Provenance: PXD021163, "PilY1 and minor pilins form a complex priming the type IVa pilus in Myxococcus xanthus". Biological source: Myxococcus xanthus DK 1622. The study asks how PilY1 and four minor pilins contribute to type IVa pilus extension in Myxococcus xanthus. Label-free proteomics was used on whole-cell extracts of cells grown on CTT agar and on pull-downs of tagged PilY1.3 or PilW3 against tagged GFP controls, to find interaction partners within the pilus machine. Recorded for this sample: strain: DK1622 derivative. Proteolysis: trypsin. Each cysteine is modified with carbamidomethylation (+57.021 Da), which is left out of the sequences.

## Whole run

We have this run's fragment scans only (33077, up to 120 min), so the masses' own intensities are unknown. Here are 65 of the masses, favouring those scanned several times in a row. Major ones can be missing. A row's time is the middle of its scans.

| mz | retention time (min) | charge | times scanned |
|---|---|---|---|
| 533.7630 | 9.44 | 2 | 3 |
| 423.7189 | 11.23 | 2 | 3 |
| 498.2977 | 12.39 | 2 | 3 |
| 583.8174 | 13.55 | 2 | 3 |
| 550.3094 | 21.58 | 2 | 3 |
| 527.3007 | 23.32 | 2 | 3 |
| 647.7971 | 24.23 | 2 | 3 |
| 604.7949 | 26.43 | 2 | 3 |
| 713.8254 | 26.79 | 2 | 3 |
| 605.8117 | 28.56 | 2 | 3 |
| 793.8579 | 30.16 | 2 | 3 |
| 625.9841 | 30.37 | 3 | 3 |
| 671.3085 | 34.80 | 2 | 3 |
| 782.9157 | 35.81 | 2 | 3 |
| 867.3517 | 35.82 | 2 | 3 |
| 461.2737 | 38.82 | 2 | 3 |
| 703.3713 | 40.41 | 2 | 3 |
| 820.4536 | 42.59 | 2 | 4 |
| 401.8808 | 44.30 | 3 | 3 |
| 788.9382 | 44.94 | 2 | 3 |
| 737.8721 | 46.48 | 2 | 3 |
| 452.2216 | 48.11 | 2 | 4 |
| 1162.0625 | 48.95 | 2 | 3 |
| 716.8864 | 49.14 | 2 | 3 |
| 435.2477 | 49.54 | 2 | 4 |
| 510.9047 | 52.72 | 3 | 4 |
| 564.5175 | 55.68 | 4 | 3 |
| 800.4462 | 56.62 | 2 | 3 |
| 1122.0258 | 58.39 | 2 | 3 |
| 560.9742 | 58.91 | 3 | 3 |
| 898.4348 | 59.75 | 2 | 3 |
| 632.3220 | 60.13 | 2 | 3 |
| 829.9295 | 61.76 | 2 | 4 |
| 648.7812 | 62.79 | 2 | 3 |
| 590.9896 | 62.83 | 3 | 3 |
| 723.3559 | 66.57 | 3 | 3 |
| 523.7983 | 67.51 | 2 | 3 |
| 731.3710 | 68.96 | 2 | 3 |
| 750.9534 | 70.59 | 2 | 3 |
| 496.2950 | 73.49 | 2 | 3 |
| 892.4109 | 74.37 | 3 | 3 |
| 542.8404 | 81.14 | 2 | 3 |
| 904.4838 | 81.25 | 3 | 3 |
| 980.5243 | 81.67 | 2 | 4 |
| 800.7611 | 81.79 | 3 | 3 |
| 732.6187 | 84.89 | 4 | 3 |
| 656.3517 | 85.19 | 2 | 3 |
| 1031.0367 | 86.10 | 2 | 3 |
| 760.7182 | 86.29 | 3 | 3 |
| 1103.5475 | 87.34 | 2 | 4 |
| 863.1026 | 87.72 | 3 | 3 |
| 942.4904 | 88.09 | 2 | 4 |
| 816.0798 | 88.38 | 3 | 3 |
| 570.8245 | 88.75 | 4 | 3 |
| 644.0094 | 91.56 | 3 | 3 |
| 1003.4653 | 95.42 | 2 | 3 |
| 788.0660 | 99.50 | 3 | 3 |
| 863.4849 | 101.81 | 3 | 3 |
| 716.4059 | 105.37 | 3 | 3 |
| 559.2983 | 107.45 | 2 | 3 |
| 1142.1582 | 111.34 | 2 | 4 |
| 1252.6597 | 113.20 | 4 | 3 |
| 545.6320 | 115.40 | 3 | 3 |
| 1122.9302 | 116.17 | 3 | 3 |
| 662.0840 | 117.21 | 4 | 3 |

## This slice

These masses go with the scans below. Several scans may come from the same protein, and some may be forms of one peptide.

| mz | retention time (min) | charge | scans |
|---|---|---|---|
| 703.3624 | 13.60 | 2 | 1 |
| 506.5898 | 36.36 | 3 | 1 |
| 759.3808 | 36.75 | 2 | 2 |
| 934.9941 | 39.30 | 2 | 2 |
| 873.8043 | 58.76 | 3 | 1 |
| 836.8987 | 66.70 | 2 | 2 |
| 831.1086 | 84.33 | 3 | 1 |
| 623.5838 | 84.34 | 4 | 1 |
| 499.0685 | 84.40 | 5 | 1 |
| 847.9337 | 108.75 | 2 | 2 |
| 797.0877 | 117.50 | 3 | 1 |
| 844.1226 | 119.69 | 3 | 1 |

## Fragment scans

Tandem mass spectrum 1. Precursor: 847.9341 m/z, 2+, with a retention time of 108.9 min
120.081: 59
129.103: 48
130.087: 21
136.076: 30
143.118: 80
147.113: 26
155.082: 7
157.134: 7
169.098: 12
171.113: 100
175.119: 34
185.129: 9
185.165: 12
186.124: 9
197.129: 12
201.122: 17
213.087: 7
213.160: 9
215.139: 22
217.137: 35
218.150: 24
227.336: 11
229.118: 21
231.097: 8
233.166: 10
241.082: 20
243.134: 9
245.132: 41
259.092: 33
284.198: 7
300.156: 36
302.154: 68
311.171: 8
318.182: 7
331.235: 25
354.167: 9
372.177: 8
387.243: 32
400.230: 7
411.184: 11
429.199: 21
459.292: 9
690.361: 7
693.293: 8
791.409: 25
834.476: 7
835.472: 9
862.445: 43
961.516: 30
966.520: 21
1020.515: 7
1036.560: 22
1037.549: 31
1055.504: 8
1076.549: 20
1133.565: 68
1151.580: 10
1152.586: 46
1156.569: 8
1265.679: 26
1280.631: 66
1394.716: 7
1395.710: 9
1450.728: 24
Best match: MLGLFGDVATELCIR - 99%
Protein: Beta-alanyl-CoA:ammonia lyase (MXAN_4385, Q1D465)
Annotated peaks: Imm-F (120.08) | y1 (175.12) | a2 (217.14) | b2 (245.13) | LGL internal (284.20) | b3 (302.15) | GLF internal (318.18) | y5 (690.36) | y6 (791.41) | y7 (862.45) | y8 (961.52) | y9 (1076.55) | y10 (1133.57) | y11 (1280.63) | y13 (1450.73)

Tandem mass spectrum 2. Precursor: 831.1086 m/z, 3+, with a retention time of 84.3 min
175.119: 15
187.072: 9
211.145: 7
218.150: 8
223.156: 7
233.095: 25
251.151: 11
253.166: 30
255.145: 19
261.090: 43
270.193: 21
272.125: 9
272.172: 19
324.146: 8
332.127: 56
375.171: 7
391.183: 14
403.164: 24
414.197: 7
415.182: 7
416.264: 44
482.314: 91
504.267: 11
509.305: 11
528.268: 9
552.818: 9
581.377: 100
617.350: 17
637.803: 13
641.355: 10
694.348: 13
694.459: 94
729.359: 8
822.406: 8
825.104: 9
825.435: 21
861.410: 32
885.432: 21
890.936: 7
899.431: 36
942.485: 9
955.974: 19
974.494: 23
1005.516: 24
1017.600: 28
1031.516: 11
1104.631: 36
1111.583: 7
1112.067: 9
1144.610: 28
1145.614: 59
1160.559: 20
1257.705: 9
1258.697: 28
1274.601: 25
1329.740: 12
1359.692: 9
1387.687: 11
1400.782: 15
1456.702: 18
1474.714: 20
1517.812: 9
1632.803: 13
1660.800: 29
Best match: IRPDSYEIGENLSWHIVPLPR - 99%
Protein: Methyl-accepting chemotaxis protein (MCP) signaling domain (MXAN_3453, Q1D6S3)
Annotated peaks: y1 (175.12) | GE internal (187.07) | PL internal (211.15) | HI-CO internal (223.16) | HI internal (251.15) | b2-NH3 (253.17) | y2-NH3 (255.15) | b2 (270.19) | y2 (272.17) | WH internal (324.15) | IGEN internal (414.20) | y7++ (416.26) | y8++ (509.31) | y9++ (552.82) | y5 (581.38) | b11++ (637.80) | b12++ (694.35) | y6 (694.46) | p-H2O+++ (825.10) | p-NH3+++ (825.44) | b7 (861.41) | b15++ (899.43) | b16++ (955.97) | b8 (974.49) | b17++ (1005.52) | y8 (1017.60) | b9 (1031.52) | y9 (1104.63) | b10 (1160.56) | b11 (1274.60) | a12 (1359.69) | b12 (1387.69) | b13-H2O (1456.70) | b13 (1474.71) | y13 (1517.81) | a14 (1632.80) | b14 (1660.80)

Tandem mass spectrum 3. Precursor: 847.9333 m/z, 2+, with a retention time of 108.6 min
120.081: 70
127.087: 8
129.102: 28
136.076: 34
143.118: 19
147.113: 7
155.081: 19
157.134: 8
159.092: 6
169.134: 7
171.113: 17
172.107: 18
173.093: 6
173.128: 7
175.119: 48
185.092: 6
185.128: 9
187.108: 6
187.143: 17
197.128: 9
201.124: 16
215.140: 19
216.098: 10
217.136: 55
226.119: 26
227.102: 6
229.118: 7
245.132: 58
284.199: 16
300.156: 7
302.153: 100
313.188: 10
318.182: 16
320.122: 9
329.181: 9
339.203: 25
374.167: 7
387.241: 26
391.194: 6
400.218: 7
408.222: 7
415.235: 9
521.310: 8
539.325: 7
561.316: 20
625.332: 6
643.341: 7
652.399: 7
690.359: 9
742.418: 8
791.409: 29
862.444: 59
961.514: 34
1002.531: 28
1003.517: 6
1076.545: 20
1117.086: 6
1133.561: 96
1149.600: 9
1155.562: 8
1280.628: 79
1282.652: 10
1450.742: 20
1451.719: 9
The same precursor as scan 1 and at about the same time. Shared peaks include scan 1's y5, y6, y7, y8, y9, y10, y11 and y13.
Best match: MLGLFGDVATELCIR - 99%
Protein: Beta-alanyl-CoA:ammonia lyase (MXAN_4385, Q1D465)
Annotated peaks: Imm-F (120.08) | LG-CO internal (143.12) | AT-H2O internal (155.08) | LG internal (171.11) | AT internal (173.09) | y1 (175.12) | a2 (217.14) | b2 (245.13) | LGL internal (284.20) | b3 (302.15) | GLF internal (318.18) | FGD internal (320.12) | a4 (387.24) | b4 (415.24) | y4 (561.32) | y5 (690.36) | y6 (791.41) | y7 (862.44) | y8 (961.51) | y9 (1076.55) | y10 (1133.56) | y11 (1280.63) | y13 (1450.74)

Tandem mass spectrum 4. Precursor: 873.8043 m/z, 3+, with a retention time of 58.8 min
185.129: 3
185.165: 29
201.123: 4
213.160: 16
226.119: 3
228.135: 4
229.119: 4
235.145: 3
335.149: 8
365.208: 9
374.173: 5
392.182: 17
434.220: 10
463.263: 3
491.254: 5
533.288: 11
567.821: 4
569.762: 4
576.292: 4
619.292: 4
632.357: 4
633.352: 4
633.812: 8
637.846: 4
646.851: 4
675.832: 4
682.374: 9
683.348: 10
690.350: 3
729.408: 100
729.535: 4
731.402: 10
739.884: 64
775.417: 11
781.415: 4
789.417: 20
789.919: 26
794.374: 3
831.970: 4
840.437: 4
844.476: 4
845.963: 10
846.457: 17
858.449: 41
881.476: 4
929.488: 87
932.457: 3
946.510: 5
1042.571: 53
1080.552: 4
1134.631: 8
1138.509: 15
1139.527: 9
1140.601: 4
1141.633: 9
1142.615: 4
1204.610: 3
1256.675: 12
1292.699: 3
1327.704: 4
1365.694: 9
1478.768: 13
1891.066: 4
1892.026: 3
Best match: VIKPRPDVNDSAADVLAEPVVVCR - 99%
Protein: Beta-alanyl-CoA:ammonia lyase (MXAN_4385, Q1D465)
Annotated peaks: LA internal (185.13) | a2 (185.17) | b2 (213.16) | y2 (335.15) | y6++ (365.21) | y3 (434.22) | y4 (533.29) | b10++ (567.82) | y5 (632.36) | b12-H2O++ (637.85) | b12++ (646.85) | b13++ (682.37) | y6 (729.41) | b14++ (739.88) | b15++ (789.42) | b15++ 13C (789.92) | y7-H2O (840.44) | b16++ (845.96) | b16++ 13C (846.46) | y7 (858.45) | b17++ (881.48) | y8 (929.49) | y9 (1042.57) | b10 (1134.63) | y10 (1141.63) | y11 (1256.68) | b12 (1292.70) | y12 (1327.70) | b14 (1478.77)

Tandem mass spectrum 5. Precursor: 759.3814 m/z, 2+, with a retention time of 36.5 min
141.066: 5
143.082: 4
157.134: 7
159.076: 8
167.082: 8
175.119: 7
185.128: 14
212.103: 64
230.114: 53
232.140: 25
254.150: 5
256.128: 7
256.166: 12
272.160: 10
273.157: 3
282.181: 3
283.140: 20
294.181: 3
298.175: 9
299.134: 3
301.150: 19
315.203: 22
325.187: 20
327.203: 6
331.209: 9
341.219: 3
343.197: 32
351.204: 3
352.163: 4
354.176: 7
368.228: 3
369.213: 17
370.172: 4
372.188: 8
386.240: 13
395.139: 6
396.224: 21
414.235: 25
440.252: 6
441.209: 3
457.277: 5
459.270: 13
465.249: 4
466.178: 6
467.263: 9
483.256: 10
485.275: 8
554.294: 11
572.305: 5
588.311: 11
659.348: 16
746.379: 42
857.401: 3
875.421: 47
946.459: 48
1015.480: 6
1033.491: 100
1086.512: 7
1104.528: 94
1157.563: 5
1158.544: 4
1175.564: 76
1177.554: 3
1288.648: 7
Best match: ASALAASAESAEQVGR - 99%
Protein: Methyl-accepting chemotaxis protein (MCP) signaling domain (MXAN_3453, Q1D6S3)
Annotated peaks: b2-H2O (141.07) | AA internal (143.08) | AL-CO internal (157.13) | b2 (159.08) | y1 (175.12) | AL internal (185.13) | b3-H2O (212.10) | b3 (230.11) | y2 (232.14) | SAL-H2O internal (254.15) | ALA internal (256.17) | SAL internal (272.16) | AASA internal (301.15) | a4 (315.20) | b4-H2O (325.19) | ALAA internal (327.20) | y3 (331.21) | b4 (343.20) | a5 (386.24) | b5-H2O (396.22) | b5 (414.24) | a6 (457.28) | y4 (459.27) | b6-H2O (467.26) | b6 (485.28) | b7-H2O (554.29) | b7 (572.31) | y5 (588.31) | y6 (659.35) | y7 (746.38) | y8 (875.42) | y9 (946.46) | y10-H2O (1015.48) | y10 (1033.49) | y11-H2O (1086.51) | y11 (1104.53) | y12-H2O (1157.56) | y12-NH3 (1158.54) | y12 (1175.56) | y13 (1288.65)

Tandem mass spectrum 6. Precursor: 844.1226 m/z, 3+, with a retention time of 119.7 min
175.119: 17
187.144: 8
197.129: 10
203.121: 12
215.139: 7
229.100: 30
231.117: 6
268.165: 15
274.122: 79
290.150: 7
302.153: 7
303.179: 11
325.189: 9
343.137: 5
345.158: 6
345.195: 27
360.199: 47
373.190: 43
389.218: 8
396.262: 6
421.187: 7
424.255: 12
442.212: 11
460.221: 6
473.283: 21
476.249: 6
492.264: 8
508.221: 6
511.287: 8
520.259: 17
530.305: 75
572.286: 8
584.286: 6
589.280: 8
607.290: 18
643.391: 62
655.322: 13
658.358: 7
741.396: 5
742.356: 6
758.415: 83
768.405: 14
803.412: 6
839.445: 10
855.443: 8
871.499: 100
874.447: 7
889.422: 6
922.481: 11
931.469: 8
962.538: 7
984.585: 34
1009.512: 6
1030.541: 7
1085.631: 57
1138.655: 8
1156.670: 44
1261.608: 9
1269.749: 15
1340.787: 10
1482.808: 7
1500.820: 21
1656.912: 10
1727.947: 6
Best match: AAMVFSPVAGVCALATLLDLGIGQR - 99%
Protein: Methyl-accepting chemotaxis protein (MCP) signaling domain (MXAN_3453, Q1D6S3)
Annotated peaks: y1 (175.12) | TL-CO internal (187.14) | PV internal (197.13) | MV-CO internal (203.12) | TL internal (215.14) | MV internal (231.12) | PVA internal (268.17) | b3 (274.12) | AMV internal (302.15) | y2 (303.18) | PVAG internal (325.19) | CAL internal (345.16) | a4 (345.20) | y3 (360.20) | b4 (373.19) | PVAGV internal (424.26) | y4 (473.28) | a5 (492.26) | b5 (520.26) | y5 (530.31) | PVAGVC internal (584.29) | b6-H2O (589.28) | b6 (607.29) | y6 (643.39) | y7 (758.42) | b8 (803.41) | y8 (871.50) | b9 (874.45) | b10 (931.47) | y19++ (962.54) | y9 (984.59) | b11 (1030.54) | y10 (1085.63) | y11-H2O (1138.66) | y11 (1156.67) | b13 (1261.61) | y12 (1269.75) | y13 (1340.79) | y14-H2O (1482.81) | y14 (1500.82) | y16 (1656.91) | y17 (1727.95)

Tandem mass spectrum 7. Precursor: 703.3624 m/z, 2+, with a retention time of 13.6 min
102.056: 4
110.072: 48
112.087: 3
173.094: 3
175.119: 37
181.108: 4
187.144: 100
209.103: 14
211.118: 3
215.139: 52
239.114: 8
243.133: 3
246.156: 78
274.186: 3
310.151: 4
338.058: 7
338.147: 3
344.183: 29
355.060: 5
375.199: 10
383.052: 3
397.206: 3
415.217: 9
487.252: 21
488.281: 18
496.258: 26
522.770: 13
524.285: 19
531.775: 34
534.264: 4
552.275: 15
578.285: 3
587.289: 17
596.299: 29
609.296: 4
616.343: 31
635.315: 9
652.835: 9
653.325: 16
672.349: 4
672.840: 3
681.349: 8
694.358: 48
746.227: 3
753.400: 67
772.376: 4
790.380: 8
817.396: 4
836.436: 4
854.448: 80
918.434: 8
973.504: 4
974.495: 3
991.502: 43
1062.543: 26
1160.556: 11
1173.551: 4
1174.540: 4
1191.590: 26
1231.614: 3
Best match: TLEAHTHQLEAR - 99%
Protein: Methyl-accepting chemotaxis protein (MCP) signaling domain (MXAN_3453, Q1D6S3)
Annotated peaks: Imm-E (102.06) | Imm-H (110.07) | Imm-R-NH3 (112.09) | y1 (175.12) | AH-CO internal (181.11) | a2 (187.14) | AH internal (209.10) | HT-CO internal (211.12) | b2 (215.14) | HT internal (239.11) | LE internal (243.13) | y2 (246.16) | AHT internal (310.15) | EAH internal (338.15) | b3 (344.18) | y3 (375.20) | b4-H2O (397.21) | b4 (415.22) | y8-H2O++ (487.25) | y4 (488.28) | y8++ (496.26) | y9-H2O++ (522.77) | a5 (524.29) | y9++ (531.78) | b5-H2O (534.26) | b5 (552.28) | y10-H2O++ (587.29) | y10++ (596.30) | y5 (616.34) | b6-H2O (635.32) | y11++ (652.84) | b6 (653.33) | p-H2O++ (694.36) | y6 (753.40) | b7-H2O (772.38) | b7 (790.38) | y7-H2O (836.44) | y7 (854.45) | b8 (918.43) | y8-H2O (973.50) | y8-NH3 (974.50) | y8 (991.50) | y9 (1062.54) | b10 (1160.56) | y10-NH3 (1174.54) | y10 (1191.59) | b11 (1231.61)

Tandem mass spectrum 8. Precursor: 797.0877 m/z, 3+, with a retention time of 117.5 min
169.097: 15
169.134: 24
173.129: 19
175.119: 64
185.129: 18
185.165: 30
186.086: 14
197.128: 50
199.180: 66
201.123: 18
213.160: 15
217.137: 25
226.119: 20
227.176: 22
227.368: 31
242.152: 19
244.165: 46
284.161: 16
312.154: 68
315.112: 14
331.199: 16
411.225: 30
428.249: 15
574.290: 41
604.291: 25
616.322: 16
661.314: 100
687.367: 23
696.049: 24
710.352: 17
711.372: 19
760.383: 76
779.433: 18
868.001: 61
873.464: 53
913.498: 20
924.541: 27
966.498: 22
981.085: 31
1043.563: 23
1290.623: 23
Best match: IAGDVGAEVTFTEILLVGGSESPK - 90%
Protein: Large ribosomal subunit protein bL21 (rplU, Q1DC97)
Annotated peaks: b2 (185.13) | b3 (242.15) | y2 (244.17) | y3 (331.20) | y6 (604.29) | y7 (661.31) | y8 (760.38) | y9 (873.46) | b13 (1290.62)

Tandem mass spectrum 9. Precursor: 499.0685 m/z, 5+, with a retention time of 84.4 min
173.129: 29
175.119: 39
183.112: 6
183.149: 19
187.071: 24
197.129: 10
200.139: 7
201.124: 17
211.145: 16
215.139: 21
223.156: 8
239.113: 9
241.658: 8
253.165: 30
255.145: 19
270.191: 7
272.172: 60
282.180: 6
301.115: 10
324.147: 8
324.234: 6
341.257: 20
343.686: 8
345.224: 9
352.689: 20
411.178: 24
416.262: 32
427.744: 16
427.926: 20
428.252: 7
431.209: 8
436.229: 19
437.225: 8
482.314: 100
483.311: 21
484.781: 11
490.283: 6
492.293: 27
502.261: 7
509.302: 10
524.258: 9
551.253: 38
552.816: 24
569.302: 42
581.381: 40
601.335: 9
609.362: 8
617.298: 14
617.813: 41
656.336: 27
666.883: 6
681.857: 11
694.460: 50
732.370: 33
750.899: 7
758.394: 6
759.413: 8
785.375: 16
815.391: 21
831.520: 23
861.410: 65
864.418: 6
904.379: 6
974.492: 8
The same neutral mass as scan 2, at another charge and at about the same time. The peaks in common include that scan's b8, y1, y2, y5, y6, y7++, y8++ and y9++.
Best match: IRPDSYEIGENLSWHIVPLPR - 99%
Protein: Methyl-accepting chemotaxis protein (MCP) signaling domain (MXAN_3453, Q1D6S3)
Annotated peaks: LS-CO internal (173.13) | y1 (175.12) | LS-H2O internal (183.11) | PL-CO internal (183.15) | GE internal (187.07) | VP internal (197.13) | LS internal (201.12) | PL internal (211.15) | y4++ (241.66) | b2-NH3 (253.17) | y2-NH3 (255.15) | b2 (270.19) | y2 (272.17) | GEN internal (301.12) | WH internal (324.15) | SWH internal (411.18) | y7++ (416.26) | b7++ (431.21) | y4 (482.31) | y8++ (509.30) | LSWH internal (524.26) | y9++ (552.82) | b5 (569.30) | y5 (581.38) | y10++ (609.36) | y6 (694.46) | b6 (732.37) | y13-NH3++ (750.90) | y13++ (759.41) | y7 (831.52) | b7 (861.41) | b8 (974.49)

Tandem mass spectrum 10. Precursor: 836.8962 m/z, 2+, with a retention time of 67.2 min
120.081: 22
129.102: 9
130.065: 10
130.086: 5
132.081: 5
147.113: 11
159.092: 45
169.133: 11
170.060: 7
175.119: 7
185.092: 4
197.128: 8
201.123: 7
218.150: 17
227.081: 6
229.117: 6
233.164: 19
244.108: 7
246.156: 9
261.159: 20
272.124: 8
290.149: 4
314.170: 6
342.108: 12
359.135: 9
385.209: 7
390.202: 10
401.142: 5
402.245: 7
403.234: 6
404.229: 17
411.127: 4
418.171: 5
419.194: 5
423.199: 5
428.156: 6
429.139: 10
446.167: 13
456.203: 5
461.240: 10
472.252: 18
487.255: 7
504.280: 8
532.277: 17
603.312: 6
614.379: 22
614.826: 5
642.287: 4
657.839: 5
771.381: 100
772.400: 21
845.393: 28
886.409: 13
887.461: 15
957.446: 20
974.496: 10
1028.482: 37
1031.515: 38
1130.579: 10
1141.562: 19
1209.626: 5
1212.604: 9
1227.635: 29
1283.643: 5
Best match: WGDSPVGSDGTPLWAK - 90%
Protein: Methyl-accepting chemotaxis protein (MCP) signaling domain (MXAN_3453, Q1D6S3)
Annotated peaks: y1-H2O (129.10) | y1-NH3 (130.09) | y1 (147.11) | Imm-W (159.09) | y2-NH3 (201.12) | y2 (218.15) | b2 (244.11) | b3 (359.14) | y3 (404.23) | a4 (418.17) | b4-H2O (428.16) | b4 (446.17) | b6 (642.29) | y13++ (657.84) | y8 (887.46) | y9 (974.50) | y10 (1031.52) | y11 (1130.58) | y12-H2O (1209.63) | y12 (1227.64)

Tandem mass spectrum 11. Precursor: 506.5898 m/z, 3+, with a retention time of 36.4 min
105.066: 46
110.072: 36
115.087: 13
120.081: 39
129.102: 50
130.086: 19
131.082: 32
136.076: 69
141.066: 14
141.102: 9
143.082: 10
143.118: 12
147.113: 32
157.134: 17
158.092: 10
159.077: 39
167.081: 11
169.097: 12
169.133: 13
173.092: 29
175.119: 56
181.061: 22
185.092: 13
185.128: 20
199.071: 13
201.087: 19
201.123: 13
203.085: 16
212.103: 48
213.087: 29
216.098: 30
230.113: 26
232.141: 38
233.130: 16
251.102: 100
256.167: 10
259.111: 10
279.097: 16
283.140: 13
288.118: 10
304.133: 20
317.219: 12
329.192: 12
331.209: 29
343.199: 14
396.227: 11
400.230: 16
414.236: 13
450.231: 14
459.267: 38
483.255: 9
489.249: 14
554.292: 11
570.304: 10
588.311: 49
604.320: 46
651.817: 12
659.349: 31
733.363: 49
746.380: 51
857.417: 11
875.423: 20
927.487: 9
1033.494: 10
The same neutral mass as scan 5, in a different charge state and at about the same time. The peaks in common include that scan's y2, y3, y4, y5, y6, y7, y8 and y10.
Best match: ASALAASAESAEQVGR - 99%
Protein: Methyl-accepting chemotaxis protein (MCP) signaling domain (MXAN_3453, Q1D6S3)
Annotated peaks: a2 (131.08) | b2-H2O (141.07) | y1-NH3 (158.09) | b2 (159.08) | y1 (175.12) | b3-H2O (212.10) | b3 (230.11) | y2 (232.14) | ALA internal (256.17) | SAE internal (288.12) | y3 (331.21) | b4 (343.20) | b5-H2O (396.23) | b5 (414.24) | y4 (459.27) | b7-H2O (554.29) | y5-H2O (570.30) | y5 (588.31) | y6 (659.35) | y7 (746.38) | y8-H2O (857.42) | y8 (875.42) | y10 (1033.49)

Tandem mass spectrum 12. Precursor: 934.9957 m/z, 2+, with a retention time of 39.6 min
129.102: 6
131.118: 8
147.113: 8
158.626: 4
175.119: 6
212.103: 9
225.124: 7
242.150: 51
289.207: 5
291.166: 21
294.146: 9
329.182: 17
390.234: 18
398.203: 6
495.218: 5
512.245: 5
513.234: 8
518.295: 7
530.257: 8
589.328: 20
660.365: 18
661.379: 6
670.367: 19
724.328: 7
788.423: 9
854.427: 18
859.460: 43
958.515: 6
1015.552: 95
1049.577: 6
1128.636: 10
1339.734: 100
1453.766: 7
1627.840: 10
Best match: IQSSNPNIGVAQAAQVGSK - 99%
Protein: Methyl-accepting chemotaxis protein (MCP) signaling domain (MXAN_3453, Q1D6S3)
Annotated peaks: y1-H2O (129.10) | y1 (147.11) | NP internal (212.10) | b2-NH3 (225.12) | b2 (242.15) | y3 (291.17) | b3 (329.18) | y4 (390.23) | b4-H2O (398.20) | b5-H2O (512.25) | b5-NH3 (513.23) | y5 (518.30) | b5 (530.26) | y6 (589.33) | y7 (660.37) | y14++ (670.37) | b7-NH3 (724.33) | y8 (788.42) | b8 (854.43) | y9 (859.46) | y11 (1015.55) | y12 (1128.64) | y14 (1339.73) | y15 (1453.77) | y17 (1627.84)

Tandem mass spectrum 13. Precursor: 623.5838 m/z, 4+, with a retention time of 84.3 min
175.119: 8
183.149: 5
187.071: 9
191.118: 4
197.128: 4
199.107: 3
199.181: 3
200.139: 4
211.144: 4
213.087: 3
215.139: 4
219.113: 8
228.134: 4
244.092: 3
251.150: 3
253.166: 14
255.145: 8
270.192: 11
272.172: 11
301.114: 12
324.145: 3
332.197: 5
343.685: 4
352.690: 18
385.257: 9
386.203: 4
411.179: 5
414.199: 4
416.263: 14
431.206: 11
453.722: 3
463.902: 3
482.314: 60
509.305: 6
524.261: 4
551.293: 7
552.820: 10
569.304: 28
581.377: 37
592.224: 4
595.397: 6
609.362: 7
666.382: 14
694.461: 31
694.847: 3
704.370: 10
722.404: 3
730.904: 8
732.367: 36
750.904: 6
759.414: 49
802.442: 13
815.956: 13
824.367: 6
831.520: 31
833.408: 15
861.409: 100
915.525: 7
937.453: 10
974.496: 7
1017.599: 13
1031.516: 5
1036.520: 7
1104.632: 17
The same neutral mass as scan 9, in a different charge state and at about the same time. Shared peaks include that scan's y5, y6, y7, y7++, y8++, y9++, y10++ and y13++.
Best match: IRPDSYEIGENLSWHIVPLPR - 99%
Protein: Methyl-accepting chemotaxis protein (MCP) signaling domain (MXAN_3453, Q1D6S3)
Annotated peaks: y1 (175.12) | PL-CO internal (183.15) | GE internal (187.07) | VP internal (197.13) | NL-CO internal (200.14) | PL internal (211.14) | PD internal (213.09) | NL internal (228.13) | EN internal (244.09) | HI internal (251.15) | b2-NH3 (253.17) | y2-NH3 (255.15) | b2 (270.19) | y2 (272.17) | GEN internal (301.11) | WH internal (324.15) | y3 (385.26) | SWH internal (411.18) | IGEN internal (414.20) | y7++ (416.26) | b7++ (431.21) | y4 (482.31) | y8++ (509.31) | LSWH internal (524.26) | b5-H2O (551.29) | y9++ (552.82) | b5 (569.30) | y5 (581.38) | PDSYE internal (592.22) | y10++ (609.36) | y11++ (666.38) | y6 (694.46) | a6 (704.37) | y12++ (730.90) | b6 (732.37) | y13-NH3++ (750.90) | y13++ (759.41) | y14++ (815.96) | y7 (831.52) | b7 (861.41) | b8 (974.50) | y8 (1017.60) | b9 (1031.52) | y9 (1104.63)

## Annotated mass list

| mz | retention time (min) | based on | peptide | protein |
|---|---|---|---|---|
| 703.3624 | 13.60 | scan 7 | TLEAHTHQLEAR | Methyl-accepting chemotaxis protein (MCP) signaling domain (Q1D6S3) |
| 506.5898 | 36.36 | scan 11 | ASALAASAESAEQVGR | Methyl-accepting chemotaxis protein (MCP) signaling domain (Q1D6S3) |
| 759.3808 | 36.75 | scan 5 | ASALAASAESAEQVGR | Methyl-accepting chemotaxis protein (MCP) signaling domain (Q1D6S3) |
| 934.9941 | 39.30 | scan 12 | IQSSNPNIGVAQAAQVGSK | Methyl-accepting chemotaxis protein (MCP) signaling domain (Q1D6S3) |
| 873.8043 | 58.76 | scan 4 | VIKPRPDVNDSAADVLAEPVVVCR | Beta-alanyl-CoA:ammonia lyase (Q1D465) |
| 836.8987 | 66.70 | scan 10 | WGDSPVGSDGTPLWAK | Methyl-accepting chemotaxis protein (MCP) signaling domain (Q1D6S3) |
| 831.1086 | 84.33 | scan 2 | IRPDSYEIGENLSWHIVPLPR | Methyl-accepting chemotaxis protein (MCP) signaling domain (Q1D6S3) |
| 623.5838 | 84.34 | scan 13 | IRPDSYEIGENLSWHIVPLPR | Methyl-accepting chemotaxis protein (MCP) signaling domain (Q1D6S3) |
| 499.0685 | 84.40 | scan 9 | IRPDSYEIGENLSWHIVPLPR | Methyl-accepting chemotaxis protein (MCP) signaling domain (Q1D6S3) |
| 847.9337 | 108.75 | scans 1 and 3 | MLGLFGDVATELCIR | Beta-alanyl-CoA:ammonia lyase (Q1D465) |
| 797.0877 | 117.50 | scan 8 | IAGDVGAEVTFTEILLVGGSESPK | rplU |
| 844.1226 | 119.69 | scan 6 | AAMVFSPVAGVCALATLLDLGIGQR | Methyl-accepting chemotaxis protein (MCP) signaling domain (Q1D6S3) |

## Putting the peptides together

- Scans 1, 3 and 4: 2 peptides of Beta-alanyl-CoA:ammonia lyase (MXAN_4385, Q1D465). These scans cover residues 30-44 and 93-116 of its 132 residues.
- Scans 2, 5, 6, 7, 9, 10, 11, 12 and 13: 6 peptides of Methyl-accepting chemotaxis protein (MCP) signaling domain (MXAN_3453, Q1D6S3). These scans cover residues 77-92, 158-178, 189-207, 313-337, 426-437 and 501-516 of its 737 residues.